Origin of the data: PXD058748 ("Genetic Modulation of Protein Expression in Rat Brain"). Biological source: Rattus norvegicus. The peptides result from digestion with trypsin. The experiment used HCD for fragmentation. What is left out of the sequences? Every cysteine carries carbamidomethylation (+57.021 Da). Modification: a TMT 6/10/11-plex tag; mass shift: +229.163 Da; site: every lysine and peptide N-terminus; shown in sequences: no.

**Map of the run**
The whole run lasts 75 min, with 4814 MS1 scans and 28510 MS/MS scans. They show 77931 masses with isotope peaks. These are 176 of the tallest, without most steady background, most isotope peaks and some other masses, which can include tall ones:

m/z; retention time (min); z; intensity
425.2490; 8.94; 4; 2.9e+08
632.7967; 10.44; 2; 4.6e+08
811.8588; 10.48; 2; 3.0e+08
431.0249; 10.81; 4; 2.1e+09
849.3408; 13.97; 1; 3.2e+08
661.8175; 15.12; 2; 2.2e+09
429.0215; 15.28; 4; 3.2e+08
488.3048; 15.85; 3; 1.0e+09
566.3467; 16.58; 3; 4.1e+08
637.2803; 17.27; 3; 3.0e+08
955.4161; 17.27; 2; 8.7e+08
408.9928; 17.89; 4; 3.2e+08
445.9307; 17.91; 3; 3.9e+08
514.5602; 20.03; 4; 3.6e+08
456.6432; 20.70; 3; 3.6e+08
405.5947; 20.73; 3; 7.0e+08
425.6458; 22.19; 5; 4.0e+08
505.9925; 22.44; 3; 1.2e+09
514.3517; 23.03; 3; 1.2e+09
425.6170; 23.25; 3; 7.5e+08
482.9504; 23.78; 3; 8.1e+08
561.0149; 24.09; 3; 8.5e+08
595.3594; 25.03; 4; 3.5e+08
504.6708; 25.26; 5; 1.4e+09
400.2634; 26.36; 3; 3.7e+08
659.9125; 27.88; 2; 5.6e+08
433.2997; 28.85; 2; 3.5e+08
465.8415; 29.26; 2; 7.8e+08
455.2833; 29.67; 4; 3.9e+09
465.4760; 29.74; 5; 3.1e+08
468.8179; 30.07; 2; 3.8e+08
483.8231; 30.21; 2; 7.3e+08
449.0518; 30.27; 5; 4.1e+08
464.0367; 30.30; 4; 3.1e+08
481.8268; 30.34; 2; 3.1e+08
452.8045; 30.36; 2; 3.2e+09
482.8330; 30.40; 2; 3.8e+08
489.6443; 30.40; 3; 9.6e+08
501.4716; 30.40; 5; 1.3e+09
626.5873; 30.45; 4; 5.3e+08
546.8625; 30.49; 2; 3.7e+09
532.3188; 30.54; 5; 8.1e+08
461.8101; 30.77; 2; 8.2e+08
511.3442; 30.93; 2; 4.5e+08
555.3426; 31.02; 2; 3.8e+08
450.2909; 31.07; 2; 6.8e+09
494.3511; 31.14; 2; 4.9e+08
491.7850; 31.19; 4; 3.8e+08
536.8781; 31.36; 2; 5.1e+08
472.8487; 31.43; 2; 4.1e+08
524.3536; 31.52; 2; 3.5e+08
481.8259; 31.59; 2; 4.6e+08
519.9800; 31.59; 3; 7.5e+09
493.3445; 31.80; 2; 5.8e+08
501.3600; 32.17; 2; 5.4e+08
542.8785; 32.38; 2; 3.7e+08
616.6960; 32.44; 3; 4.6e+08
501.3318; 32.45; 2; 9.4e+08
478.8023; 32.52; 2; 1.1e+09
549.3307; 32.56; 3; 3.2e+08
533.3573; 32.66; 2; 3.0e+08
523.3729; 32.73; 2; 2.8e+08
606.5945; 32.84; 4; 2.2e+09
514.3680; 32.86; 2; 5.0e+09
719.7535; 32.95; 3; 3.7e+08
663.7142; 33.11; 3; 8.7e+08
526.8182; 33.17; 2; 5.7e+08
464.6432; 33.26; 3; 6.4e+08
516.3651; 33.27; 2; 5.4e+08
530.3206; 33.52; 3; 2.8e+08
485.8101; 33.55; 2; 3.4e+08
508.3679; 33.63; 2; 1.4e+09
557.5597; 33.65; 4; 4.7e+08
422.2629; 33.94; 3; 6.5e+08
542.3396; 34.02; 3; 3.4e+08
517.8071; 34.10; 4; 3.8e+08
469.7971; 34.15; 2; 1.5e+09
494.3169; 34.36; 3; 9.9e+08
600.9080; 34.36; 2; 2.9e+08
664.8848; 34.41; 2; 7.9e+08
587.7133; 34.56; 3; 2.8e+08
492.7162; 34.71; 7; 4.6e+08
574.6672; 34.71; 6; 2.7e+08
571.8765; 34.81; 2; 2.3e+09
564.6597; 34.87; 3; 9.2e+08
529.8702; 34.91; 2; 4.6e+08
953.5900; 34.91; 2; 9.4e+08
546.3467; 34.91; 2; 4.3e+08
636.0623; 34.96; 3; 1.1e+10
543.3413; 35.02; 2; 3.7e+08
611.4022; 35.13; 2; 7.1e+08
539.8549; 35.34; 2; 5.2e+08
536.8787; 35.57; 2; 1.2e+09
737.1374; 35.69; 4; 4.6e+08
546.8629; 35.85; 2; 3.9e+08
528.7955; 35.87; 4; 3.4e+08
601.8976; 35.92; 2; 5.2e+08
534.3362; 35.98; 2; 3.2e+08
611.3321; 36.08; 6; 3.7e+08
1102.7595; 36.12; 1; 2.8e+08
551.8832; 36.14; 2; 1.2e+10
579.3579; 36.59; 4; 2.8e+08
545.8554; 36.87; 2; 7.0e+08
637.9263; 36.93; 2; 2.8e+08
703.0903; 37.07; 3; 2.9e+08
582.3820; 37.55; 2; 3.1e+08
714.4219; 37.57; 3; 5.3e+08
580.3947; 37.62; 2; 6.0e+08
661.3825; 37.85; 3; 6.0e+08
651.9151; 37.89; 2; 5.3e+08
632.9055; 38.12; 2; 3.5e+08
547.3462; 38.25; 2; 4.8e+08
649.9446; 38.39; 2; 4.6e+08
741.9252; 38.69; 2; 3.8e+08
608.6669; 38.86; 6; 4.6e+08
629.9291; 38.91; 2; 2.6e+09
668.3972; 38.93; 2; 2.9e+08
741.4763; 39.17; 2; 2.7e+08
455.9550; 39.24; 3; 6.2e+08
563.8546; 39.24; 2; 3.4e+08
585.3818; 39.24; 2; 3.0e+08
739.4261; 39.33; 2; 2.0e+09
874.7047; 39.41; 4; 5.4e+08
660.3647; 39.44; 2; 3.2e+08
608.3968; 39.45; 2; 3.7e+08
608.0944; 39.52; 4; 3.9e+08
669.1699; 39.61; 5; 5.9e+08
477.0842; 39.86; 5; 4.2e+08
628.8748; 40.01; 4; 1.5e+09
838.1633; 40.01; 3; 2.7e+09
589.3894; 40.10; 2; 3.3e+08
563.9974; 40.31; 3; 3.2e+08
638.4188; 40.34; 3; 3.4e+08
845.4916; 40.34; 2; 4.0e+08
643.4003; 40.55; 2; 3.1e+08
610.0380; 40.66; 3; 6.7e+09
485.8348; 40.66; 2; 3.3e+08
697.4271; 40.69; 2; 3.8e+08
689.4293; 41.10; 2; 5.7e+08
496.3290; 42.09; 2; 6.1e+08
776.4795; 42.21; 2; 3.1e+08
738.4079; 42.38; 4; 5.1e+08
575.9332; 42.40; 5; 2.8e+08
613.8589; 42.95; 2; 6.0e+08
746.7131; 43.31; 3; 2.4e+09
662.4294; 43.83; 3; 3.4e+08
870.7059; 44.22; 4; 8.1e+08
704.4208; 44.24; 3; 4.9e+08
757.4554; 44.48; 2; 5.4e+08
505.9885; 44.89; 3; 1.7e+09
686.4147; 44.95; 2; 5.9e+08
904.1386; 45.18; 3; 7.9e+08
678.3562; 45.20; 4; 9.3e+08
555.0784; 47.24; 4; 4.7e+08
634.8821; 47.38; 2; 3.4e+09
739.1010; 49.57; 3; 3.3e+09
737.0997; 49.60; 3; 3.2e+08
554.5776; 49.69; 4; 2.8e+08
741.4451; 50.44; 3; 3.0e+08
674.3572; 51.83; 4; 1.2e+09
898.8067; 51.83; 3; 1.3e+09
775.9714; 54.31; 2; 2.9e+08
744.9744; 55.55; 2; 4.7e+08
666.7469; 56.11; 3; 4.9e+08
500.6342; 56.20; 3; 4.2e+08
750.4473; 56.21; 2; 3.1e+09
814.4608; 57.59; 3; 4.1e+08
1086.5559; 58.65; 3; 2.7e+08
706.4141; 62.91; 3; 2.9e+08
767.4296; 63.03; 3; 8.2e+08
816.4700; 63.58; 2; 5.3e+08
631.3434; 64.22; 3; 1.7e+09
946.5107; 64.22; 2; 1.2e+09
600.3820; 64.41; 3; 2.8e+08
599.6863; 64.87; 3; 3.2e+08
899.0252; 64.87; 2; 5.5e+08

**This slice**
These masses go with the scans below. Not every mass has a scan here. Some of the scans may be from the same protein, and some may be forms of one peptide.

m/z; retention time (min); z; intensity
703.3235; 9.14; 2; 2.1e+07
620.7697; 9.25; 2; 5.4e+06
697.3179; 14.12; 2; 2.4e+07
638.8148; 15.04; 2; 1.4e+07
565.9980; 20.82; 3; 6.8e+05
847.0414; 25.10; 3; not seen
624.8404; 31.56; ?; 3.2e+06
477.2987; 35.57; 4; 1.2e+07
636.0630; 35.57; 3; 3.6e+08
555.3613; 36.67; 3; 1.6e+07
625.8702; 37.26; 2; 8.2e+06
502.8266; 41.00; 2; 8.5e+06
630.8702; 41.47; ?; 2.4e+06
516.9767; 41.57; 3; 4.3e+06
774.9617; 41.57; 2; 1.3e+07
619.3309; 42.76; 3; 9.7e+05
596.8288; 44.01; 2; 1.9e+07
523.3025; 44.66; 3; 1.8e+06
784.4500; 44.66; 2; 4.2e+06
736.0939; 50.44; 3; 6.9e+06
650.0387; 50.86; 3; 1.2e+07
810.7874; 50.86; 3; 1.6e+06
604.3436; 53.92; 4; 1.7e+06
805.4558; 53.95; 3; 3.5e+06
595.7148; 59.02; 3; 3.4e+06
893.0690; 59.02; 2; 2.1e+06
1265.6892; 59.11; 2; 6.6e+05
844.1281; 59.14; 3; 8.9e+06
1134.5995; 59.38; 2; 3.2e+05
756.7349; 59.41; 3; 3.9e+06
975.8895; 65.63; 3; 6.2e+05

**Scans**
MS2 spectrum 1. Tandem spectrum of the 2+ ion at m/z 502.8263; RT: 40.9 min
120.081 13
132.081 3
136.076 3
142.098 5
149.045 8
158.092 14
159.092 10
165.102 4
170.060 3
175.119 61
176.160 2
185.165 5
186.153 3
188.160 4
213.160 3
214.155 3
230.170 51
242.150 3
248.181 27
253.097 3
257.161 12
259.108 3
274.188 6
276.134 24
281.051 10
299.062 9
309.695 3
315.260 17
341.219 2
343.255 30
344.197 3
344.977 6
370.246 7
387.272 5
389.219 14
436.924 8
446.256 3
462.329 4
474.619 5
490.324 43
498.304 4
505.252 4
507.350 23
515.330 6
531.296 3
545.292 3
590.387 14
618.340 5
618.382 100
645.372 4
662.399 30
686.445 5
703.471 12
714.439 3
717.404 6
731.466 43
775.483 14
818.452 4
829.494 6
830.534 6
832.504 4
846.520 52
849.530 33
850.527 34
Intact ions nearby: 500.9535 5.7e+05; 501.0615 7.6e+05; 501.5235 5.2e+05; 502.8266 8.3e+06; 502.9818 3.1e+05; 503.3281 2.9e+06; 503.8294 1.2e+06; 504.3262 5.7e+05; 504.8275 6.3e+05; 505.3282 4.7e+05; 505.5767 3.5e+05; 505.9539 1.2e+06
Match: LFGAIVR (fairly high)
Ion assignments: 120.081 -> imm. F | 158.092 -> y1-NH3 | 175.119 -> y1 | 185.165 -> int(IV-CO) | 213.160 -> int(IV) | 230.170 -> cleaved tag | 242.150 -> int(GAI) | 257.161 -> y2-NH3 | 274.188 -> y2 | 276.134 -> int(FGA) | 315.260 -> a1 | 341.219 -> int(GAIV) | 343.255 -> b1 | 370.246 -> y3-NH3 | 387.272 -> y3 | 389.219 -> int(FGAI) | 462.329 -> a2 | 490.324 -> b2 | 498.304 -> y5-NH3 | 515.330 -> y5 | 590.387 -> a4 | 618.382 -> b4 | 645.372 -> y6-NH3 | 662.399 -> y6 | 703.471 -> a5 | 731.466 -> b5 | 830.534 -> b6

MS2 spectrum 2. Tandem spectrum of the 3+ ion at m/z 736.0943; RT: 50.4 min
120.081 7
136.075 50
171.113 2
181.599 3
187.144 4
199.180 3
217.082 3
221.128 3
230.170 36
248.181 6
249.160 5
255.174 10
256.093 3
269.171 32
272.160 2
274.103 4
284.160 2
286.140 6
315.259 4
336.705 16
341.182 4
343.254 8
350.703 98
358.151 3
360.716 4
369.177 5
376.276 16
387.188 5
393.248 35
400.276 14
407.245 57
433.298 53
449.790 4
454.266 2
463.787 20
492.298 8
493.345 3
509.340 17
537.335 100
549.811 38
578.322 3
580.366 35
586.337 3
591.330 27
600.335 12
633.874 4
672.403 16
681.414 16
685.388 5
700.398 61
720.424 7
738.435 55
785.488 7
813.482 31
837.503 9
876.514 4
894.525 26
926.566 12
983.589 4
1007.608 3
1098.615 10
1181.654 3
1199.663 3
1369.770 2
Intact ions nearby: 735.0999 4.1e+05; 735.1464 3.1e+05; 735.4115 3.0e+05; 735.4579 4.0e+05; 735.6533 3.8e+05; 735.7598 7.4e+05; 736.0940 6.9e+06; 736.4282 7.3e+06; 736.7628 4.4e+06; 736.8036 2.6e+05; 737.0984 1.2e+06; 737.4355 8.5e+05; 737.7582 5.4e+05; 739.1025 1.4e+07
Match: IGHYILGDTLGVGTFGK (high)
Ion assignments: 120.081 -> imm. F | 136.075 -> imm. Y | 171.113 -> int(LG) | 217.082 -> int(DT) | 230.170 -> cleaved tag | 256.093 -> int(GDT-H2O) | 269.171 -> b3++ | 272.160 -> int(TLG) | 274.103 -> int(GDT) | 286.140 -> int(LGD) | 315.259 -> a1 | 343.254 -> b1 | 350.703 -> b4++ | 358.151 -> int(GHY) | 360.716 -> y5-H2O++ | 376.276 -> y1 | 387.188 -> int(LGDT) | 400.276 -> b2 | 407.245 -> b5++ | 433.298 -> y2 | 463.787 -> b6++ | 492.298 -> b7++ | 509.340 -> a3 | 537.335 -> b3 | 549.811 -> b8++ | 580.366 -> y3 | 591.330 -> b9-H2O++ | 600.335 -> b9++ | 672.403 -> a4 | 681.414 -> y4 | 685.388 -> b11++ | 700.398 -> b4 | 720.424 -> y5-H2O | 738.435 -> y5 | 785.488 -> a5 | 813.482 -> b5 | 837.503 -> y6 | 876.514 -> y7-H2O | 894.525 -> y7 | 926.566 -> b6 | 983.589 -> b7 | 1007.608 -> y8 | 1098.615 -> b8 | 1181.654 -> b9-H2O | 1199.663 -> b9 | 1369.770 -> b11

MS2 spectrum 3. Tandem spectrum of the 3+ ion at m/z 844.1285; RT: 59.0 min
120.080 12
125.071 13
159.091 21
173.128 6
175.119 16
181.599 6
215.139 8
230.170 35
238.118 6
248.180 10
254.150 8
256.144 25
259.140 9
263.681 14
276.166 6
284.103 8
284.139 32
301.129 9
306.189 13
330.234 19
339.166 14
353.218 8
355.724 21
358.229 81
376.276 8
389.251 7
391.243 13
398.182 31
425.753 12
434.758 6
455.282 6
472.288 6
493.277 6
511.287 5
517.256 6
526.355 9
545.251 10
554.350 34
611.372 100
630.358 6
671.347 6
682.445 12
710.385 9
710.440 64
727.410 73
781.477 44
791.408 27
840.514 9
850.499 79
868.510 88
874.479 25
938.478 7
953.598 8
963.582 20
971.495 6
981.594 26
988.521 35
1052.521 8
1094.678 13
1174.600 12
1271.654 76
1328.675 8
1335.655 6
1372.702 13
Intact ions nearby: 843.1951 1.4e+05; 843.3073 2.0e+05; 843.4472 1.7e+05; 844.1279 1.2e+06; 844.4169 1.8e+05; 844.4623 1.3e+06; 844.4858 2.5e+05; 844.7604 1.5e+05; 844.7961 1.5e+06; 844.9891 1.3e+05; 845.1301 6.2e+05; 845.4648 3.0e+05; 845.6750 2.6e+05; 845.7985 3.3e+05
Match: QPVGVASIITPWNFPSAM[Oxidation]ITR (high)
Ion assignments: 120.080 -> imm. F | 159.091 -> imm. W | 175.119 -> y1 | 215.139 -> int(IT) | 230.170 -> cleaved tag | 254.150 -> int(PVG) | 256.144 -> int(PW-CO) | 259.140 -> y2-NH3 | 276.166 -> y2 | 284.139 -> int(PW) | 301.129 -> int(WN) | 330.234 -> a1 | 339.166 -> y6-NH3++ | 353.218 -> int(PVGV) | 358.229 -> b1 | 389.251 -> y3 | 398.182 -> int(PWN) | 455.282 -> b2 | 472.288 -> y4-CH4SO | 511.287 -> int(PVGVAS) | 526.355 -> a3 | 545.251 -> int(PWNF) | 554.350 -> b3 | 611.372 -> b4 | 630.358 -> y6-CH4SO | 682.445 -> a5 | 710.440 -> b5 | 727.410 -> y7-CH4SO | 781.477 -> b6 | 791.408 -> y7 | 840.514 -> a7 | 850.499 -> b7-H2O | 868.510 -> b7 | 874.479 -> y8-CH4SO | 938.478 -> y8 | 953.598 -> a8 | 963.582 -> b8-H2O | 981.594 -> b8 | 988.521 -> y9-CH4SO | 1052.521 -> y9 | 1094.678 -> b9 | 1174.600 -> y10-CH4SO | 1271.654 -> y11-CH4SO | 1335.655 -> y11 | 1372.702 -> y12-CH4SO

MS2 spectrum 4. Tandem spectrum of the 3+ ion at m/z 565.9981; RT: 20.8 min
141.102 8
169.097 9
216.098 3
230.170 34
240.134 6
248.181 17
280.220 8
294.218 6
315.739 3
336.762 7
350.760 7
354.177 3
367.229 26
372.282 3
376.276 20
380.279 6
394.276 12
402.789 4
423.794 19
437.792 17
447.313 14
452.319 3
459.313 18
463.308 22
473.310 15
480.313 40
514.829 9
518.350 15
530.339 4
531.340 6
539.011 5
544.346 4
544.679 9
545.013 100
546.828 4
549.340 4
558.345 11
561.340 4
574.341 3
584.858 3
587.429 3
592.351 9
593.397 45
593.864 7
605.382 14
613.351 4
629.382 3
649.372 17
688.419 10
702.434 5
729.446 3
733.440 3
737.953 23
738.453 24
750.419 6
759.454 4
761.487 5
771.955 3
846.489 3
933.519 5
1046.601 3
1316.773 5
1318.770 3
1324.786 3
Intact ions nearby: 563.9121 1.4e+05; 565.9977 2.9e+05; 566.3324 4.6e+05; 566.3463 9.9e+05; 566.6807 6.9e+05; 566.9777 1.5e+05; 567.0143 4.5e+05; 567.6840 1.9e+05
Match: HLIPAANTGESK (high)
Ion assignments: 230.170 -> cleaved tag | 240.134 -> int(PAA) | 354.177 -> int(PAAN) | 367.229 -> b1 | 376.276 -> y1 | 452.319 -> a2 | 463.308 -> y2 | 480.313 -> b2 | 574.341 -> y3-H2O | 592.351 -> y3 | 593.397 -> b3 | 649.372 -> y4 | 750.419 -> y5 | 761.487 -> b5

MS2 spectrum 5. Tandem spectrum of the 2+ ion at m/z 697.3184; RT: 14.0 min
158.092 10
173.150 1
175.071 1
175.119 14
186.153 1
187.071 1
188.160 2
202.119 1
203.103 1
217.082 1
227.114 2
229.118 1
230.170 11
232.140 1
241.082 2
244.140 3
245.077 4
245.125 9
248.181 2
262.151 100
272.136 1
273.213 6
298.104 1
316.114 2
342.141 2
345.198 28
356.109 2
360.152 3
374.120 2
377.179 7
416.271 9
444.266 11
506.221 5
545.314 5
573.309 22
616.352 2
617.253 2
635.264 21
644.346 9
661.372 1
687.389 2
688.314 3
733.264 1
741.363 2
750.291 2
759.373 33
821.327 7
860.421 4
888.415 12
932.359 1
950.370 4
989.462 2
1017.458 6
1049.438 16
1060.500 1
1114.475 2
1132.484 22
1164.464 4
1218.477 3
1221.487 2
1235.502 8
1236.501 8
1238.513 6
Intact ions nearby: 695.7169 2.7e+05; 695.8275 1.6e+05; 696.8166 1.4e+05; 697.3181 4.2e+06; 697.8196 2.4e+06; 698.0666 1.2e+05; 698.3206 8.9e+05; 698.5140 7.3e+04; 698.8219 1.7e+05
Match: DVEADEEDSR (high)
Ion assignments: 158.092 -> y1-NH3 | 175.119 -> y1 | 187.071 -> int(AD) | 217.082 -> int(DE-CO) | 229.118 -> int(VE) | 230.170 -> cleaved tag | 244.140 -> y2-H2O | 245.077 -> int(DE) | 245.125 -> y2-NH3 | 262.151 -> y2 | 298.104 -> int(EAD-H2O) | 316.114 -> int(EAD) | 345.198 -> b1 | 356.109 -> int(DEE-H2O) | 360.152 -> y3-NH3 | 374.120 -> int(DEE) | 377.179 -> y3 | 416.271 -> a2 | 444.266 -> b2 | 506.221 -> y4 | 545.314 -> a3 | 573.309 -> b3 | 616.352 -> a4 | 617.253 -> y5-H2O | 635.264 -> y5 | 644.346 -> b4 | 688.314 -> prec-H2O++ | 733.264 -> y6-NH3 | 741.363 -> b5-H2O | 750.291 -> y6 | 759.373 -> b5 | 821.327 -> y7 | 860.421 -> a6 | 888.415 -> b6 | 932.359 -> y8-H2O | 950.370 -> y8 | 989.462 -> a7 | 1017.458 -> b7 | 1049.438 -> y9 | 1114.475 -> b8-H2O | 1132.484 -> b8

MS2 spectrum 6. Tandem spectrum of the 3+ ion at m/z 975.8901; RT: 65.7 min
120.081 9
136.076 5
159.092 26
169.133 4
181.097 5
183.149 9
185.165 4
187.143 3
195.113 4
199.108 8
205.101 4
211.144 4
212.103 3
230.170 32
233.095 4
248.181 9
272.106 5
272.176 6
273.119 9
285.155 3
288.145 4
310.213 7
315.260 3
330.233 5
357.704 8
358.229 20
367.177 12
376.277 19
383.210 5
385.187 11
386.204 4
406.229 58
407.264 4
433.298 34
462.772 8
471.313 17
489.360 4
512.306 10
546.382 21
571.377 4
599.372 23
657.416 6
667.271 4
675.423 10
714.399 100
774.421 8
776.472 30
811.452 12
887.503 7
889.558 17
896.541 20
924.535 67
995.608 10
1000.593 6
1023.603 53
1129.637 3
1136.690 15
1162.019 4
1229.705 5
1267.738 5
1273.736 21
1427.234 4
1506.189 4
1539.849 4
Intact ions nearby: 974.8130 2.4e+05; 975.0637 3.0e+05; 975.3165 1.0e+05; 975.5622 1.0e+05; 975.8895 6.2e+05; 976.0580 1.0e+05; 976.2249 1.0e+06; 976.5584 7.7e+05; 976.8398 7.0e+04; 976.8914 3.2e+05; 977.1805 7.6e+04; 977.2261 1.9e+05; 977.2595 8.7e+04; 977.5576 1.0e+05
Match: QLQDPLVIMTGNIPTWLTELGK (high)
Ion assignments: 159.092 -> imm. W | 181.097 -> int(PT-H2O) | 183.149 -> int(PL-CO) | 199.108 -> int(PT) | 205.101 -> int(MT-CO) | 211.144 -> int(PL) | 230.170 -> cleaved tag | 233.095 -> int(MT) | 273.119 -> int(TGN) | 285.155 -> int(GNI) | 310.213 -> int(PLV) | 330.233 -> a1 | 358.229 -> b1 | 367.177 -> int(PTW-H2O) | 376.277 -> y1 | 385.187 -> int(PTW) | 386.204 -> int(TGNI) | 433.298 -> y2 | 471.313 -> b2 | 546.382 -> y3 | 571.377 -> a3 | 599.372 -> b3 | 657.416 -> y4-H2O | 675.423 -> y4 | 714.399 -> b4 | 776.472 -> y5 | 811.452 -> b5 | 889.558 -> y6 | 896.541 -> a6 | 924.535 -> b6 | 995.608 -> a7 | 1023.603 -> b7 | 1136.690 -> b8 | 1267.738 -> b9 | 1273.736 -> y9 | 1539.849 -> b12

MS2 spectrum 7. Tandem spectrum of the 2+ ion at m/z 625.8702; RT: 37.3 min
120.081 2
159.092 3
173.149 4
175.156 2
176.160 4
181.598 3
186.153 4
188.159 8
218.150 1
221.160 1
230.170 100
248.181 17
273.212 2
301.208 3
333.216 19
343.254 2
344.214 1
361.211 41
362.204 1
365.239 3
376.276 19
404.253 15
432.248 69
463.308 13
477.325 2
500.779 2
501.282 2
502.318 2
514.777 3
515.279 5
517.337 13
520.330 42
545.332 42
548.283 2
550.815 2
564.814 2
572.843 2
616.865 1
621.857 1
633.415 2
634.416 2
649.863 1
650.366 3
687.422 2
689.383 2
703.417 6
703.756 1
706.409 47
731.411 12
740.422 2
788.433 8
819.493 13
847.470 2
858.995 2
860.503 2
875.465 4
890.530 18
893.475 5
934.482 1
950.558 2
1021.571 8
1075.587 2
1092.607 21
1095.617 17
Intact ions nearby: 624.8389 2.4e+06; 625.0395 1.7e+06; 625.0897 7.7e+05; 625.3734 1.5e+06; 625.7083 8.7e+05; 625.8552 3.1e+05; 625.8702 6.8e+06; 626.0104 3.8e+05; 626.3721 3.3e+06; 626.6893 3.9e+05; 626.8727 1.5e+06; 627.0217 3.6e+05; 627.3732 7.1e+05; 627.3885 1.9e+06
Match: MAIWGSK (high)
Ion assignments: 159.092 -> imm. W | 230.170 -> cleaved tag | 333.216 -> a1 | 361.211 -> b1 | 376.276 -> y1 | 404.253 -> a2 | 432.248 -> b2 | 463.308 -> y2 | 502.318 -> y3-H2O | 517.337 -> a3 | 520.330 -> y3 | 545.332 -> b3 | 616.865 -> prec-H2O++ | 689.383 -> y4-NH3 | 703.417 -> a4 | 706.409 -> y4 | 731.411 -> b4 | 788.433 -> b5 | 819.493 -> y5 | 847.470 -> a6 | 875.465 -> b6 | 890.530 -> y6

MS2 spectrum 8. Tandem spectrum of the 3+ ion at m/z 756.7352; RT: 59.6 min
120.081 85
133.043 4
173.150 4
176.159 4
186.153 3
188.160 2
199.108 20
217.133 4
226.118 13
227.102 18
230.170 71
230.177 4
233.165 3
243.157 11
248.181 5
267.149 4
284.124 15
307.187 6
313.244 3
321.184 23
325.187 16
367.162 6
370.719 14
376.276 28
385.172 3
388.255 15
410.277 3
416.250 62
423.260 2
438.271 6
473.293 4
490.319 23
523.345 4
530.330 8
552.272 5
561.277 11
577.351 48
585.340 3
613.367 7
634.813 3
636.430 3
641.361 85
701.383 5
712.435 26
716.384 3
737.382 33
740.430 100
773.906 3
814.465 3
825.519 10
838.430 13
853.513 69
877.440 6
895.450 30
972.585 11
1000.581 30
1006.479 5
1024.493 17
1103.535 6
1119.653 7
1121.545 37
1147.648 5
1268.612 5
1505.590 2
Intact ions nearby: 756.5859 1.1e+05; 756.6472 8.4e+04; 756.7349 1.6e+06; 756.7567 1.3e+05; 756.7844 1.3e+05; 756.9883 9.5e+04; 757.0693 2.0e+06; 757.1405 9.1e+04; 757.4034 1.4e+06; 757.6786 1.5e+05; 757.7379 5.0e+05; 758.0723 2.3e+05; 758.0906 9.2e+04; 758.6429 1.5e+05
Match: WPQVLFFPEGTCSNK (high)
Ion assignments: 120.081 -> imm. F | 133.043 -> imm. C(cam) | 199.108 -> int(PE-CO) | 226.118 -> int(PQ) | 227.102 -> int(PE) | 230.170 -> cleaved tag | 284.124 -> int(PEG) | 325.187 -> int(PQV) | 376.276 -> y1 | 385.172 -> int(PEGT) | 388.255 -> a1 | 416.250 -> b1 | 438.271 -> int(PQVL) | 473.293 -> y2-NH3 | 490.319 -> y2 | 552.272 -> y8-H2O++ | 561.277 -> y8++ | 577.351 -> y3 | 585.340 -> int(PQVLF) | 613.367 -> a3 | 634.813 -> y9++ | 641.361 -> b3 | 712.435 -> a4 | 737.382 -> y4 | 740.430 -> b4 | 825.519 -> a5 | 838.430 -> y5 | 853.513 -> b5 | 877.440 -> y6-H2O | 895.450 -> y6 | 972.585 -> a6 | 1000.581 -> b6 | 1006.479 -> y7-H2O | 1024.493 -> y7 | 1103.535 -> y8-H2O | 1119.653 -> a7 | 1121.545 -> y8 | 1147.648 -> b7 | 1268.612 -> y9

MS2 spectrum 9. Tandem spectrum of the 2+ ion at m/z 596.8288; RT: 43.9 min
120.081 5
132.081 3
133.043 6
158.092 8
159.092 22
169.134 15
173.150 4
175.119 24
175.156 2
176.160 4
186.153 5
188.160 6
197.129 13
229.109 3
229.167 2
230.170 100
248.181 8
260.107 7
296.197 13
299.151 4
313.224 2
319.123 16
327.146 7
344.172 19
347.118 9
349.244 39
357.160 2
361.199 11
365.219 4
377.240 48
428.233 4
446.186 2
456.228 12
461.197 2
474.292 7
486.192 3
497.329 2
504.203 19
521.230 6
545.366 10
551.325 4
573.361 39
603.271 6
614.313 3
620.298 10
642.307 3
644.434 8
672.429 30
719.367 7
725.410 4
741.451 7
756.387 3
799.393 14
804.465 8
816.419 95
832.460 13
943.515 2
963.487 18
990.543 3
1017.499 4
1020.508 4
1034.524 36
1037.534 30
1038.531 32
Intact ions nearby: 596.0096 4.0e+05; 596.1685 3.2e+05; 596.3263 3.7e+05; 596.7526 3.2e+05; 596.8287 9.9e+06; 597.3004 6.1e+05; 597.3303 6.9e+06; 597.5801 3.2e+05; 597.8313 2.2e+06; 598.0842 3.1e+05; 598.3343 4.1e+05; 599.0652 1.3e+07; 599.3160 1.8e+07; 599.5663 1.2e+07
Match: FPVVCWR (high)
Ion assignments: 120.081 -> imm. F | 133.043 -> imm. C(cam) | 158.092 -> y1-NH3 | 159.092 -> imm. W | 169.134 -> int(PV-CO) | 175.119 -> y1 | 197.129 -> int(PV) | 230.170 -> cleaved tag | 260.107 -> int(VC) | 296.197 -> int(PVV) | 319.123 -> int(CW-CO) | 344.172 -> y2-NH3 | 347.118 -> int(CW) | 349.244 -> a1 | 361.199 -> y2 | 377.240 -> b1 | 446.186 -> int(VCW) | 456.228 -> int(PVVC) | 474.292 -> b2 | 504.203 -> y3-NH3 | 521.230 -> y3 | 545.366 -> a3 | 573.361 -> b3 | 603.271 -> y4-NH3 | 620.298 -> y4 | 642.307 -> int(PVVCW) | 644.434 -> a4 | 672.429 -> b4 | 719.367 -> y5 | 799.393 -> y6-NH3 | 804.465 -> a5 | 816.419 -> y6 | 832.460 -> b5

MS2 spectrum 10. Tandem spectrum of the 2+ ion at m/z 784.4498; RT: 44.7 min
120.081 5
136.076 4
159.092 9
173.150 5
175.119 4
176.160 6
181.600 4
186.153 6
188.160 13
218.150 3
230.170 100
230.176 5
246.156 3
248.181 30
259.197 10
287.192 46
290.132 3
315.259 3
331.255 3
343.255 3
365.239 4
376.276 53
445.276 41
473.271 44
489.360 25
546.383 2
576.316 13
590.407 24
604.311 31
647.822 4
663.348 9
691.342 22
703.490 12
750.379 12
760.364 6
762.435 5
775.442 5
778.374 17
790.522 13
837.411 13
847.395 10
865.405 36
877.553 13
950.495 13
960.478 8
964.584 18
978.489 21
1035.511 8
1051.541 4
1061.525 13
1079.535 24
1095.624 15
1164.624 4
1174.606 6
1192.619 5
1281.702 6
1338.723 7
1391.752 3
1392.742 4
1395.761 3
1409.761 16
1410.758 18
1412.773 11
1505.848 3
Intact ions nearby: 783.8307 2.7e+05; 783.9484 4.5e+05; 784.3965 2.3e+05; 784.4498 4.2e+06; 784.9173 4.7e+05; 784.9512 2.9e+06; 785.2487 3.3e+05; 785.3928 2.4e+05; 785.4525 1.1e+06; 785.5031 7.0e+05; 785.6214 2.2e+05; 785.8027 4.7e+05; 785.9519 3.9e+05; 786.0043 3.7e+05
Match: GWMSSSLTLK (high)
Ion assignments: 159.092 -> imm. W | 230.170 -> cleaved tag | 259.197 -> a1 | 287.192 -> b1 | 376.276 -> y1 | 445.276 -> a2 | 473.271 -> b2 | 489.360 -> y2 | 576.316 -> a3 | 590.407 -> y3 | 604.311 -> b3 | 663.348 -> a4 | 691.342 -> b4 | 703.490 -> y4 | 750.379 -> a5 | 760.364 -> b5-H2O | 775.442 -> prec-H2O++ | 778.374 -> b5 | 790.522 -> y5 | 837.411 -> a6 | 847.395 -> b6-H2O | 865.405 -> b6 | 877.553 -> y6 | 950.495 -> a7 | 960.478 -> b7-H2O | 964.584 -> y7 | 978.489 -> b7 | 1051.541 -> a8 | 1061.525 -> b8-H2O | 1079.535 -> b8 | 1095.624 -> y8 | 1164.624 -> a9 | 1174.606 -> b9-H2O | 1192.619 -> b9 | 1281.702 -> y9

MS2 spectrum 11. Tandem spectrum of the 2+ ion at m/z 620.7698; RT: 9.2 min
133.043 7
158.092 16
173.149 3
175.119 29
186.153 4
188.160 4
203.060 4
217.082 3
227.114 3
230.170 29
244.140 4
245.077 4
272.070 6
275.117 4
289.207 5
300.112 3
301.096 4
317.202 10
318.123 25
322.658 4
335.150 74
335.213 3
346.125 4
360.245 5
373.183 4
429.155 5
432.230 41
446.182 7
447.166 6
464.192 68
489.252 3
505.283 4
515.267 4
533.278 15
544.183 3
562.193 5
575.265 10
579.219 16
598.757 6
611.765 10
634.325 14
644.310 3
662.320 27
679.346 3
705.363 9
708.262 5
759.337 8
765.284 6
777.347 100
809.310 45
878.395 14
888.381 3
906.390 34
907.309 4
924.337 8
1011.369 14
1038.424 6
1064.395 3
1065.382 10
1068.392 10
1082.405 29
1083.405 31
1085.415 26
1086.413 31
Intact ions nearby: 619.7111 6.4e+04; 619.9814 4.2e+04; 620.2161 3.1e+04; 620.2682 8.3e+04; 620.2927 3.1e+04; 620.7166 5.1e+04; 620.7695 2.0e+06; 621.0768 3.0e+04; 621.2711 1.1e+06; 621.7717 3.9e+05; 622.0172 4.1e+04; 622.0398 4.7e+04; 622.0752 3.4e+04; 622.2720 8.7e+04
Match: SDTEDECR (high)
Ion assignments: 133.043 -> imm. C(cam) | 158.092 -> y1-NH3 | 175.119 -> y1 | 217.082 -> int(DT) | 230.170 -> cleaved tag | 245.077 -> int(ED) | 289.207 -> a1 | 317.202 -> b1 | 318.123 -> y2-NH3 | 335.150 -> y2 | 346.125 -> y5-NH3++ | 432.230 -> b2 | 446.182 -> y3-H2O | 447.166 -> y3-NH3 | 464.192 -> y3 | 505.283 -> a3 | 515.267 -> b3-H2O | 533.278 -> b3 | 562.193 -> y4-NH3 | 579.219 -> y4 | 611.765 -> prec-H2O++ | 634.325 -> a4 | 644.310 -> b4-H2O | 662.320 -> b4 | 708.262 -> y5 | 759.337 -> b5-H2O | 777.347 -> b5 | 809.310 -> y6 | 878.395 -> a6 | 888.381 -> b6-H2O | 906.390 -> b6 | 907.309 -> y7-NH3 | 924.337 -> y7

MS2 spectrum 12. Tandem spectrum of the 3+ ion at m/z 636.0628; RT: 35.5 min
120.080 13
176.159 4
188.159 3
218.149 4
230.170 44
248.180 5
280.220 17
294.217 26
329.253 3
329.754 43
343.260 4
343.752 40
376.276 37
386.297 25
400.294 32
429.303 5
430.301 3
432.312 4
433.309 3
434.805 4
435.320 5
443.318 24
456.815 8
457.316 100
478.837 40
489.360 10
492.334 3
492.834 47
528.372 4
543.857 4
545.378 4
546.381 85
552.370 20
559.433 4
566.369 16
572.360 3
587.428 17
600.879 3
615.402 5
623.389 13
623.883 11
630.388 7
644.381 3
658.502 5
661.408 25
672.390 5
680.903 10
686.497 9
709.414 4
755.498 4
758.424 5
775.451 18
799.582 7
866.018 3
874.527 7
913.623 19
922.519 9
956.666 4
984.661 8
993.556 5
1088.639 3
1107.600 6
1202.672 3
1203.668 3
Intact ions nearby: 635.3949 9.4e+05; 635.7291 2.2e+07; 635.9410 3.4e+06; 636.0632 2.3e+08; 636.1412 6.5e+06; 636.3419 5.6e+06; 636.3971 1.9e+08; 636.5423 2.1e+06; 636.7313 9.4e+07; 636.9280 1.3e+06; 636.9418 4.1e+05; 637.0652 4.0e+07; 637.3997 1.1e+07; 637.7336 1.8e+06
Match: KVINAFNDGLK (high)
Ion assignments: 120.080 -> imm. F | 230.170 -> cleaved tag | 294.217 -> b1++ | 343.752 -> b2++ | 376.276 -> y1 | 400.294 -> b3++ | 457.316 -> b4++ | 489.360 -> y2 | 492.834 -> b5++ | 528.372 -> y3-H2O | 546.381 -> y3 | 559.433 -> a1 | 566.369 -> b6++ | 587.428 -> b1 | 623.389 -> b7++ | 630.388 -> prec-NH3+++ | 644.381 -> y4-NH3 | 658.502 -> a2 | 661.408 -> y4 | 672.390 -> b8-NH3++ | 680.903 -> b8++ | 686.497 -> b2 | 709.414 -> b9++ | 758.424 -> y5-NH3 | 775.451 -> y5 | 799.582 -> b3 | 913.623 -> b4 | 922.519 -> y6 | 956.666 -> a5 | 984.661 -> b5 | 993.556 -> y7 | 1107.600 -> y8 | 1202.672 -> y9-H2O | 1203.668 -> y9-NH3

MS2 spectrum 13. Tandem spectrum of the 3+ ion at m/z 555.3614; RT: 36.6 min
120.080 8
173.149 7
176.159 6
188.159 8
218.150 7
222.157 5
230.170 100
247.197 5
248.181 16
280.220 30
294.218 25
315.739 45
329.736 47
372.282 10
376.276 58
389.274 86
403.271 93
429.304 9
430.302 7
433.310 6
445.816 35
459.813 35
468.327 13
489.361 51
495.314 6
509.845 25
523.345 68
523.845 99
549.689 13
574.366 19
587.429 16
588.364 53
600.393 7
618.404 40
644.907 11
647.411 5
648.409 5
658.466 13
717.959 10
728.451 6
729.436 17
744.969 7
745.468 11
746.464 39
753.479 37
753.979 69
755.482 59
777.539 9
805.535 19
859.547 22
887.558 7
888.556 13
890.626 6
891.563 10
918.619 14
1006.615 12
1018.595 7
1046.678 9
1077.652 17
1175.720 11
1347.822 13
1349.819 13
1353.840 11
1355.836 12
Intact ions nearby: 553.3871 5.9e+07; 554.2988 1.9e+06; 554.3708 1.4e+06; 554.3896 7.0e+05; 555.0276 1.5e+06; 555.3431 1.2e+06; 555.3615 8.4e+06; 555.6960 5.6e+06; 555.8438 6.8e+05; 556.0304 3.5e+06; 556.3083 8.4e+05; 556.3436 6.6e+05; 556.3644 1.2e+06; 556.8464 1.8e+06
Match: KAFLQELK (high)
Ion assignments: 120.080 -> imm. F | 230.170 -> cleaved tag | 294.218 -> b1++ | 329.736 -> b2++ | 376.276 -> y1 | 403.271 -> b3++ | 459.813 -> b4++ | 489.361 -> y2 | 523.845 -> b5++ | 549.689 -> prec-NH3+++ | 587.429 -> b1 | 588.364 -> b6++ | 600.393 -> y3-H2O | 618.404 -> y3 | 644.907 -> b7++ | 658.466 -> b2 | 728.451 -> y4-H2O | 729.436 -> y4-NH3 | 746.464 -> y4 | 777.539 -> a3 | 805.535 -> b3 | 859.547 -> y5 | 890.626 -> a4 | 918.619 -> b4 | 1006.615 -> y6 | 1046.678 -> b5 | 1077.652 -> y7 | 1175.720 -> b6

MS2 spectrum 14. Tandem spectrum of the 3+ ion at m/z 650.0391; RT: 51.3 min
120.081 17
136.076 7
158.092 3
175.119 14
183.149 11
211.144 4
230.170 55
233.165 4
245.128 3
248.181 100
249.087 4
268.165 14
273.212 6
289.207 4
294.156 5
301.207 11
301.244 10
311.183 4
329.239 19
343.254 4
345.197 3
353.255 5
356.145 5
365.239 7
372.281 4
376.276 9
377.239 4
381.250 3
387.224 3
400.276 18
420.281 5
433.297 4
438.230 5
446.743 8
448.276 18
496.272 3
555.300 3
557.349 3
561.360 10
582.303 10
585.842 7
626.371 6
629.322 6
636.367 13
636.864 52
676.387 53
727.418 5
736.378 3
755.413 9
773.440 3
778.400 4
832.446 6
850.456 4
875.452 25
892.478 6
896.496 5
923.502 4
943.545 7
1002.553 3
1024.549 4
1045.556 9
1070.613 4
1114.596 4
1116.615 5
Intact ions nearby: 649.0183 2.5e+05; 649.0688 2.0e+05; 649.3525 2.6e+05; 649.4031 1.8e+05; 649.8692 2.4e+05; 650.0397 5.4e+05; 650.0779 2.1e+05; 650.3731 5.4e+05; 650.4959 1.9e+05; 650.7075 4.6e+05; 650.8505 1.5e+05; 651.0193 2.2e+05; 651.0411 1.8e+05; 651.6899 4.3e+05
Match: AFIDPLGLPGRPFYR (high)
Ion assignments: 120.081 -> imm. F | 136.076 -> imm. Y | 158.092 -> y1-NH3 | 175.119 -> y1 | 183.149 -> int(PL-CO) | 211.144 -> int(PL) | 230.170 -> cleaved tag | 245.128 -> int(PF) | 268.165 -> int(PLG) | 273.212 -> a1 | 301.207 -> b1 | 311.183 -> int(PGR) | 381.250 -> int(PLGL) | 420.281 -> a2 | 438.230 -> y7-NH3++ | 446.743 -> y7++ | 448.276 -> b2 | 555.300 -> int(PGRPF) | 561.360 -> b3 | 582.303 -> y4 | 636.864 -> y11++ | 676.387 -> b4 | 773.440 -> b5 | 778.400 -> y6-NH3 | 875.452 -> y7-NH3 | 892.478 -> y7 | 943.545 -> b7 | 1045.556 -> y9-NH3

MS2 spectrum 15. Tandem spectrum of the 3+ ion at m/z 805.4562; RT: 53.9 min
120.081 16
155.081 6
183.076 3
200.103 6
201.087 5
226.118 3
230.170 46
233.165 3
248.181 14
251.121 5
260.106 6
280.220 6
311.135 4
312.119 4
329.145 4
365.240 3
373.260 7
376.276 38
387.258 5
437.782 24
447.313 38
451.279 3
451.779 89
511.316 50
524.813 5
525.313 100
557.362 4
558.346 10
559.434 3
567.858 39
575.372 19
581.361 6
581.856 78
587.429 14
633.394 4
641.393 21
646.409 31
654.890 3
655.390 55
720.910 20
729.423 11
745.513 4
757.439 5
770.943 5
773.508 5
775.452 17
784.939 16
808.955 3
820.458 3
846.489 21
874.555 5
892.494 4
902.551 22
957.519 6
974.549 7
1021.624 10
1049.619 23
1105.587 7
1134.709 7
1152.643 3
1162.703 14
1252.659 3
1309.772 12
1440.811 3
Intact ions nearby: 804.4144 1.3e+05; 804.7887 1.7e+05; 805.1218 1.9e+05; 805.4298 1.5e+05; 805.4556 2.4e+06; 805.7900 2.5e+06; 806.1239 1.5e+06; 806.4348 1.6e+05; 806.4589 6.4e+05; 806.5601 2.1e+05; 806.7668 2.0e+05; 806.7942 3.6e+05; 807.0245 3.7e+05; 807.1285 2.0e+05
Match: KWEFIFMQAEAQAK (high)
Ion assignments: 120.081 -> imm. F | 183.076 -> int(AE-H2O) | 200.103 -> int(QA) | 201.087 -> int(AE) | 230.170 -> cleaved tag | 260.106 -> int(MQ) | 311.135 -> int(QAE-H2O) | 329.145 -> int(QAE) | 376.276 -> y1 | 387.258 -> b2++ | 447.313 -> y2 | 451.779 -> b3++ | 525.313 -> b4++ | 557.362 -> y3-H2O | 558.346 -> y3-NH3 | 559.434 -> a1 | 575.372 -> y3 | 581.856 -> b5++ | 587.429 -> b1 | 646.409 -> y4 | 655.390 -> b6++ | 720.910 -> b7++ | 745.513 -> a2 | 757.439 -> y5-H2O | 773.508 -> b2 | 775.452 -> y5 | 784.939 -> b8++ | 820.458 -> b9++ | 846.489 -> y6 | 874.555 -> a3 | 902.551 -> b3 | 957.519 -> y7-NH3 | 974.549 -> y7 | 1021.624 -> a4 | 1049.619 -> b4 | 1105.587 -> y8 | 1134.709 -> a5 | 1162.703 -> b5 | 1252.659 -> y9 | 1309.772 -> b6 | 1440.811 -> b7

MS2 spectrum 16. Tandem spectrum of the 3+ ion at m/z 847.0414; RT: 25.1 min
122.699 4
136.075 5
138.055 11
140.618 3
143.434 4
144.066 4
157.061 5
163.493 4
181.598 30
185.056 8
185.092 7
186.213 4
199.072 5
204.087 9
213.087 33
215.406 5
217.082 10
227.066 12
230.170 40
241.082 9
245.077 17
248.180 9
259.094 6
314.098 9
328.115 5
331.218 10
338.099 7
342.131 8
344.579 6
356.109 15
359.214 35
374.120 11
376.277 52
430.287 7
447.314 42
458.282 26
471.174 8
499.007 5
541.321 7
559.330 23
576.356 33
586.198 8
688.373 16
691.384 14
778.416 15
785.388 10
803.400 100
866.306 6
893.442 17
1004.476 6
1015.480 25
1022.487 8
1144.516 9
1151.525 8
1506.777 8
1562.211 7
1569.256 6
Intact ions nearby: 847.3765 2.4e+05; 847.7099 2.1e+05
Match: EVTEDPDEEDEEDSDEAK (high)
Ion assignments: 185.092 -> int(DP-CO) | 213.087 -> int(DP) | 217.082 -> int(ED-CO) | 227.066 -> int(ED-H2O) | 230.170 -> cleaved tag | 241.082 -> int(EE-H2O) | 245.077 -> int(ED) | 259.094 -> int(EE) | 328.115 -> int(DPD) | 331.218 -> a1 | 342.131 -> int(EDP) | 356.109 -> int(DEE-H2O) | 359.214 -> b1 | 374.120 -> int(DEE) | 376.277 -> y1 | 430.287 -> a2 | 447.314 -> y2 | 458.282 -> b2 | 471.174 -> int(PDEE) | 541.321 -> b3-H2O | 559.330 -> b3 | 576.356 -> y3 | 586.198 -> int(PDEED) | 688.373 -> b4 | 691.384 -> y4 | 778.416 -> y5 | 785.388 -> b5-H2O | 803.400 -> b5 | 893.442 -> y6 | 1004.476 -> y7-H2O | 1015.480 -> b7 | 1022.487 -> y7 | 1144.516 -> b8 | 1151.525 -> y8

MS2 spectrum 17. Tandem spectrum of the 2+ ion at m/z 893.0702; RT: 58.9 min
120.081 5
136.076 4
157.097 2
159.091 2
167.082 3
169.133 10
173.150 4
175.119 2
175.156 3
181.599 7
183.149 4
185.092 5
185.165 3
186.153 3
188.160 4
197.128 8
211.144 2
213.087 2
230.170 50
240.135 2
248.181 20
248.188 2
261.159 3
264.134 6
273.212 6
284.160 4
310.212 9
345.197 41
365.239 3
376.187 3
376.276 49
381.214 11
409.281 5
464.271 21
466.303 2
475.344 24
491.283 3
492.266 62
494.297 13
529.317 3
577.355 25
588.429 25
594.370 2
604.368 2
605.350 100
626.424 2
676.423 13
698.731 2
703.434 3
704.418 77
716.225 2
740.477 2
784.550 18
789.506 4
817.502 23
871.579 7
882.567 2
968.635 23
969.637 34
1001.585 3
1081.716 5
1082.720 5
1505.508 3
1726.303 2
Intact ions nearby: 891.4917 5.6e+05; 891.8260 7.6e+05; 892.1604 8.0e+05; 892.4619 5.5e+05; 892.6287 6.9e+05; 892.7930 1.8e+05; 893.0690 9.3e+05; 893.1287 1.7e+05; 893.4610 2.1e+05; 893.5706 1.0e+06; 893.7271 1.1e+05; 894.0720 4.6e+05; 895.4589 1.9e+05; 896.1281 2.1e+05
Match: DFLVIPSPVLVK (high)
Ion assignments: 120.081 -> imm. F | 157.097 -> int(PS-CO) | 167.082 -> int(PS-H2O) | 169.133 -> int(PV-CO) | 183.149 -> int(IP-CO) | 185.092 -> int(PS) | 197.128 -> int(PV) | 211.144 -> int(IP) | 230.170 -> cleaved tag | 261.159 -> int(FL) | 284.160 -> int(SPV) | 310.212 -> int(VIP) | 345.197 -> b1 | 376.276 -> y1 | 381.214 -> int(PSPV) | 409.281 -> int(PVLV) | 464.271 -> a2 | 475.344 -> y2 | 492.266 -> b2 | 494.297 -> int(PSPVL) | 577.355 -> a3 | 588.429 -> y3 | 605.350 -> b3 | 676.423 -> a4 | 704.418 -> b4 | 784.550 -> y5 | 789.506 -> a5 | 817.502 -> b5 | 871.579 -> y6 | 968.635 -> y7 | 1001.585 -> b7 | 1081.716 -> y8 | 1082.720 -> y8 isotope

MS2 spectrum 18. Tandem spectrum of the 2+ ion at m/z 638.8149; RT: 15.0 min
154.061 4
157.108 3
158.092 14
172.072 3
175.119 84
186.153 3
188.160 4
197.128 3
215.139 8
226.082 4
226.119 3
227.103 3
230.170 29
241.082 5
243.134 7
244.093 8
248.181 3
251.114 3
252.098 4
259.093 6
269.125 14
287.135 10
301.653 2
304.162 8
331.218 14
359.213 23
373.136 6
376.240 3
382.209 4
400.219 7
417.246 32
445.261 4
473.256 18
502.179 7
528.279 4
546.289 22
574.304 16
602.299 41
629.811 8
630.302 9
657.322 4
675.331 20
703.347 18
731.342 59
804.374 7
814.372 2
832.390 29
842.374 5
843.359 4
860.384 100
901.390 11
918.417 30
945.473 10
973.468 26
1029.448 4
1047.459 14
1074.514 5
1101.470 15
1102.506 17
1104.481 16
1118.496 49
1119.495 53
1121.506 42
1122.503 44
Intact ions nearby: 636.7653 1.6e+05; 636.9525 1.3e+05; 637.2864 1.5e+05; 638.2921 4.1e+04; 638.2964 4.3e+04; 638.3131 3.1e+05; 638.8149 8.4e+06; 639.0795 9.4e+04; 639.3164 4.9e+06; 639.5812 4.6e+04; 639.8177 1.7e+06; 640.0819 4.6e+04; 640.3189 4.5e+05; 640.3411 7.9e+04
Match: ENEEELER (high)
Ion assignments: 157.108 -> y1-H2O | 158.092 -> y1-NH3 | 175.119 -> y1 | 215.139 -> int(EL-CO) | 226.082 -> int(NE-H2O) | 230.170 -> cleaved tag | 241.082 -> int(EE-H2O) | 243.134 -> int(EL) | 244.093 -> int(NE) | 259.093 -> int(EE) | 287.135 -> y2-NH3 | 304.162 -> y2 | 331.218 -> a1 | 359.213 -> b1 | 373.136 -> int(NEE) | 400.219 -> y3-NH3 | 417.246 -> y3 | 445.261 -> a2 | 473.256 -> b2 | 502.179 -> int(NEEE) | 528.279 -> y4-H2O | 546.289 -> y4 | 574.304 -> a3 | 602.299 -> b3 | 629.811 -> prec-H2O++ | 630.302 -> prec-NH3++ | 657.322 -> y5-H2O | 675.331 -> y5 | 703.347 -> a4 | 731.342 -> b4 | 804.374 -> y6 | 832.390 -> a5 | 842.374 -> b5-H2O | 843.359 -> b5-NH3 | 860.384 -> b5 | 901.390 -> y7-NH3 | 918.417 -> y7 | 945.473 -> a6 | 973.468 -> b6 | 1074.514 -> a7 | 1102.506 -> b7

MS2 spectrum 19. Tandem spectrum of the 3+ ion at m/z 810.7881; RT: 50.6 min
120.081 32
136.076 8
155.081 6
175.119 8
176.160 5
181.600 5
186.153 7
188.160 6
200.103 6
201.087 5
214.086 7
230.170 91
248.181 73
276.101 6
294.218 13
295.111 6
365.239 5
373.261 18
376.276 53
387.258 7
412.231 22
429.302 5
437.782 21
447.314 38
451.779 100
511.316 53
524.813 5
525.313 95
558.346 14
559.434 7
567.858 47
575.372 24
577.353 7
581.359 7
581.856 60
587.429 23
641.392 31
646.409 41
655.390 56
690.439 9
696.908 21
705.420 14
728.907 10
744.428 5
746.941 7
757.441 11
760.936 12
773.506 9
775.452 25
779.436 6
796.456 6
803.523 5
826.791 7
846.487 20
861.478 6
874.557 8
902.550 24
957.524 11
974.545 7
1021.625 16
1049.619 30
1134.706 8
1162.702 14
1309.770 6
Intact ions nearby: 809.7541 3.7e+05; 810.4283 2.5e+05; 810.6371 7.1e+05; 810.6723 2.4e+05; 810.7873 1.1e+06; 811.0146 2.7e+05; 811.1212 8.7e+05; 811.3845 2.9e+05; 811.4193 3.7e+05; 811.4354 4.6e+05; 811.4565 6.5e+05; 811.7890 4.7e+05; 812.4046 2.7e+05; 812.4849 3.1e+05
Compared with scan 15, the neutral mass is about 16.00 Da heavier. Shared peaks include that scan's b6++, y1, y2, y3, y4, y5, y6 and y7. Moved by the same mass, divided by the ion's charge: that scan's b7++ to 728.907.
Match: KWEFIFM[Oxidation]QAEAQAK (high)
Ion assignments: 120.081 -> imm. F | 200.103 -> int(QA) | 201.087 -> int(AE) | 230.170 -> cleaved tag | 276.101 -> int(M[Oxidation]Q) | 294.218 -> b1++ | 295.111 -> int(FM[Oxidation]) | 376.276 -> y1 | 387.258 -> b2++ | 429.302 -> y2-H2O | 447.314 -> y2 | 451.779 -> b3++ | 525.313 -> b4++ | 558.346 -> y3-NH3 | 559.434 -> a1 | 575.372 -> y3 | 581.856 -> b5++ | 587.429 -> b1 | 646.409 -> y4 | 655.390 -> b6++ | 728.907 -> b7++ | 757.441 -> y5-H2O | 773.506 -> b2 | 775.452 -> y5 | 846.487 -> y6 | 874.557 -> a3 | 902.550 -> b3 | 957.524 -> y7-NH3 | 974.545 -> y7 | 1021.625 -> a4 | 1049.619 -> b4 | 1134.706 -> a5 | 1162.702 -> b5 | 1309.770 -> b6

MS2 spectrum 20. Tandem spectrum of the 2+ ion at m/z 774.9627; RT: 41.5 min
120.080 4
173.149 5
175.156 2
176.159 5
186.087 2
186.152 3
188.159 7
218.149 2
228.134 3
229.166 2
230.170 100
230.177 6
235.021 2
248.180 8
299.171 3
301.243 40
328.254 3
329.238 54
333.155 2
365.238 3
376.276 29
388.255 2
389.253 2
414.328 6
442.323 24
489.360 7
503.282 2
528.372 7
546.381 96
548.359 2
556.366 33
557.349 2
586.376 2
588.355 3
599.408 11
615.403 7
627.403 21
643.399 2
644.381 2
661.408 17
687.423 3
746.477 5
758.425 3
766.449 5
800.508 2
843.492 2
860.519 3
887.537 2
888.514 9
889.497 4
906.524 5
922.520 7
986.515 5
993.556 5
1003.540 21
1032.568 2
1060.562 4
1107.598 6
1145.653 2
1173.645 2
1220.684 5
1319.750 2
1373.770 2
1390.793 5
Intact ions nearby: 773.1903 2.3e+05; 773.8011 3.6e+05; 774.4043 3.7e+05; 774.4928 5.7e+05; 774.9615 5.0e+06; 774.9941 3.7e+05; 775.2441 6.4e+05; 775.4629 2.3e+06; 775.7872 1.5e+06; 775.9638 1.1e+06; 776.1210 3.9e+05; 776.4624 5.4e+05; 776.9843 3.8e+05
Against scan 12, the neutral mass is about 357.26 Da lighter. Recurring here: that scan's y1, y2, y3, y4, y6, y7 and y8. Shifted by that mass: scan 12's b2 to 329.238 (b1 here), b3 to 442.323 (b2 here), b4 to 556.366 (b3 here), b5 to 627.403 (b4 here).
Match: VINAFNDGLK (high)
Ion assignments: 120.080 -> imm. F | 186.087 -> int(NA) | 228.134 -> int(IN) | 230.170 -> cleaved tag | 299.171 -> int(INA) | 301.243 -> a1 | 329.238 -> b1 | 333.155 -> int(NAF) | 376.276 -> y1 | 414.328 -> a2 | 442.323 -> b2 | 489.360 -> y2 | 528.372 -> a3 | 546.381 -> y3 | 556.366 -> b3 | 599.408 -> a4 | 627.403 -> b4 | 643.399 -> y4-H2O | 644.381 -> y4-NH3 | 661.408 -> y4 | 758.425 -> y5-NH3 | 766.449 -> prec-NH3++ | 860.519 -> a6 | 888.514 -> b6 | 922.520 -> y6 | 986.515 -> b7-NH3 | 993.556 -> y7 | 1003.540 -> b7 | 1032.568 -> a8 | 1060.562 -> b8 | 1107.598 -> y8 | 1145.653 -> a9 | 1173.645 -> b9 | 1220.684 -> y9

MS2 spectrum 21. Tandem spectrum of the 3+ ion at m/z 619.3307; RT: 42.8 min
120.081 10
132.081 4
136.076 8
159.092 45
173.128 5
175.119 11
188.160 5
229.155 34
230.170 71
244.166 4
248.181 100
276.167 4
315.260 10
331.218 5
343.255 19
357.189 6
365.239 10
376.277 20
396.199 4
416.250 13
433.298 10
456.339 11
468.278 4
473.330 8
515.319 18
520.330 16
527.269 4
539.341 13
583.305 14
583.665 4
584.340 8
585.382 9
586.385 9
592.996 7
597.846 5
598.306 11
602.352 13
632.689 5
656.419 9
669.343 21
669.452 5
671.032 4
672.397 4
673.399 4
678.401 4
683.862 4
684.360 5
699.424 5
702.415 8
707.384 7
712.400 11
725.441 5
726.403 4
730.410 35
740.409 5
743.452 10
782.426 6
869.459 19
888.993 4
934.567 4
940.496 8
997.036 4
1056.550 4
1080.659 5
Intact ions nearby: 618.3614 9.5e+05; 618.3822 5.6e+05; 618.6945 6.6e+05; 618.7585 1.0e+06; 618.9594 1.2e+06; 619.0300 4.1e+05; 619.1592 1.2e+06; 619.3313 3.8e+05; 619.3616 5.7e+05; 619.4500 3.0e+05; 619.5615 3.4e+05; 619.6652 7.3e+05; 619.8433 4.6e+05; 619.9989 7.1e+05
Match: WVSQWASLAANHTR (high)
Ion assignments: 159.092 -> imm. W | 175.119 -> y1 | 230.170 -> cleaved tag | 276.167 -> y2 | 396.199 -> y3-NH3 | 416.250 -> b1 | 515.319 -> b2 | 527.269 -> y4 | 584.340 -> b3-H2O | 598.306 -> y5 | 602.352 -> b3 | 669.343 -> y6 | 702.415 -> a4 | 712.400 -> b4-H2O | 730.410 -> b4 | 782.426 -> y7 | 869.459 -> y8 | 940.496 -> y9 | 1056.550 -> b7-H2O

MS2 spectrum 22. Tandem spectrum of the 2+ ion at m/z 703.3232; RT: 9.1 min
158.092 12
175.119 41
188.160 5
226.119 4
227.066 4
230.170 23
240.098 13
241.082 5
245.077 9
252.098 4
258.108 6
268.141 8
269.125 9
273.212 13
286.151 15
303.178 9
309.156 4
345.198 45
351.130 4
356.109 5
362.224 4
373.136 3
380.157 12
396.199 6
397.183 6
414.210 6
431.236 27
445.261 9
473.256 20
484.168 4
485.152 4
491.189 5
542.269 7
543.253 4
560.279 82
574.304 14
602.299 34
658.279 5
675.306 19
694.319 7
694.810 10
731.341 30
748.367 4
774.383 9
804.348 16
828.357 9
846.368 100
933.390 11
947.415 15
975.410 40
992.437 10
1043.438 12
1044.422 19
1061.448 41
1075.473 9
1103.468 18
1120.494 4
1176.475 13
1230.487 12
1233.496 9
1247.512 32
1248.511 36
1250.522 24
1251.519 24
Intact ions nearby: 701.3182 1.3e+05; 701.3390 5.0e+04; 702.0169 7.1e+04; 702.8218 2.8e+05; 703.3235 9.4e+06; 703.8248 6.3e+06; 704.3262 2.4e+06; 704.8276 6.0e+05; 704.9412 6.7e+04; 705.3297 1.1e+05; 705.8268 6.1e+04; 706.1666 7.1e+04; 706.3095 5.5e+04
Match: DQEEDEQQR (high)
Ion assignments: 158.092 -> y1-NH3 | 175.119 -> y1 | 227.066 -> int(ED-H2O) | 230.170 -> cleaved tag | 240.098 -> int(QE-H2O) | 245.077 -> int(ED) | 258.108 -> int(QE) | 286.151 -> y2-NH3 | 303.178 -> y2 | 345.198 -> b1 | 373.136 -> int(DEQ) | 414.210 -> y3-NH3 | 431.236 -> y3 | 445.261 -> a2 | 473.256 -> b2 | 542.269 -> y4-H2O | 543.253 -> y4-NH3 | 560.279 -> y4 | 574.304 -> a3 | 602.299 -> b3 | 658.279 -> y5-NH3 | 675.306 -> y5 | 694.319 -> prec-H2O++ | 694.810 -> prec-NH3++ | 731.341 -> b4 | 804.348 -> y6 | 828.357 -> b5-H2O | 846.368 -> b5 | 933.390 -> y7 | 947.415 -> a6 | 975.410 -> b6 | 1043.438 -> y8-H2O | 1044.422 -> y8-NH3 | 1061.448 -> y8 | 1075.473 -> a7 | 1103.468 -> b7

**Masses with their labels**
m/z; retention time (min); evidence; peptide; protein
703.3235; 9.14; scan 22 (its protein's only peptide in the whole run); DQEEDEQQR; Rabep1 (rests on one peptide)
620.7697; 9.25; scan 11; SDTEDECR; Pi4ka
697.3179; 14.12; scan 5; DVEADEEDSR; Eif2s2
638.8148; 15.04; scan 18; ENEEELER; Pi4ka
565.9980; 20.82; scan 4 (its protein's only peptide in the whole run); HLIPAANTGESK; Ywhae (rests on one peptide)
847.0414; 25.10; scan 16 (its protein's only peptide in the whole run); EVTEDPDEEDEEDSDEAK; Cebpz (rests on one peptide)
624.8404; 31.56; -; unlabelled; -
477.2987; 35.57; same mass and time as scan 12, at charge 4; KVINAFNDGLK; Hemoglobin subunit beta-2 (P11517) (or a close relative)
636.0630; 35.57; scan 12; KVINAFNDGLK; Hemoglobin subunit beta-2 (P11517) (or a close relative)
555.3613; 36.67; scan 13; KAFLQELK; Folh1
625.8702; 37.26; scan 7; MAIWGSK; Gstm7
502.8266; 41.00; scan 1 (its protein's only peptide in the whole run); LFGAIVR; Btbd1 (rests on one peptide)
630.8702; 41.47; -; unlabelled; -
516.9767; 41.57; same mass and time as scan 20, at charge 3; VINAFNDGLK; Hemoglobin subunit beta-2 (P11517) (or a close relative)
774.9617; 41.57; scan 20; VINAFNDGLK; Hemoglobin subunit beta-2 (P11517) (or a close relative)
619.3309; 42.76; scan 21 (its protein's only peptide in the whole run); WVSQWASLAANHTR; Cep170 (rests on one peptide)
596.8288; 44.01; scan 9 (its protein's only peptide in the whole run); FPVVCWR; Sbf1 (rests on one peptide)
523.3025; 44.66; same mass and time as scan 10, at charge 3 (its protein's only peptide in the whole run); GWMSSSLTLK; Bcam (rests on one peptide)
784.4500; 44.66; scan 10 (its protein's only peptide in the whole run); GWMSSSLTLK; Bcam (rests on one peptide)
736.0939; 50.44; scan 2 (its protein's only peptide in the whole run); IGHYILGDTLGVGTFGK; Prkaa1 (rests on one peptide)
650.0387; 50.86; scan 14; AFIDPLGLPGRPFYR; Folh1
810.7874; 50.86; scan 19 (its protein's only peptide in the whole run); KWEFIFM[Oxidation]QAEAQAK; Rgs7 (rests on one peptide)
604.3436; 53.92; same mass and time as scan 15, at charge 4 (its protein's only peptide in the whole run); KWEFIFMQAEAQAK; Rgs7 (rests on one peptide)
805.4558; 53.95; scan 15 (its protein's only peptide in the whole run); KWEFIFMQAEAQAK; Rgs7 (rests on one peptide)
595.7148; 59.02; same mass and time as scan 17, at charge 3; DFLVIPSPVLVK; Pi4ka
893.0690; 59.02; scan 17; DFLVIPSPVLVK; Pi4ka
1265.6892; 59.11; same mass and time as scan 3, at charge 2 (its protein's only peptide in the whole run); QPVGVASIITPWNFPSAM[Oxidation]ITR; Aldh5a1 (rests on one peptide)
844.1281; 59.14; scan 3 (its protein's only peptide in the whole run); QPVGVASIITPWNFPSAM[Oxidation]ITR; Aldh5a1 (rests on one peptide)
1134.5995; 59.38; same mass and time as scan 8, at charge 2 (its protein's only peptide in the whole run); WPQVLFFPEGTCSNK; Lpcat4 (rests on one peptide)
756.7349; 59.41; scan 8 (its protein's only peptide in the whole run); WPQVLFFPEGTCSNK; Lpcat4 (rests on one peptide)
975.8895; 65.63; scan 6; QLQDPLVIMTGNIPTWLTELGK; Trip12

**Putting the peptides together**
- Scans 11, 17 and 18: 3 peptides of Phosphatidylinositol 4-kinase alpha (Pi4ka, O08662). These scans cover residues 503-514, 953-960 and 1820-1827 of its 2096 residues.
- Scans 12 and 20: 2 peptides of Hemoglobin subunit beta-2 (P11517). These scans cover residues 67-77 of its 147 residues. Each could also come from a close relative.
- Scans 13 and 14: 2 peptides of Glutamate carboxypeptidase 2 (Folh1, P70627). These scans cover residues 61-68 and 676-690 of its 752 residues.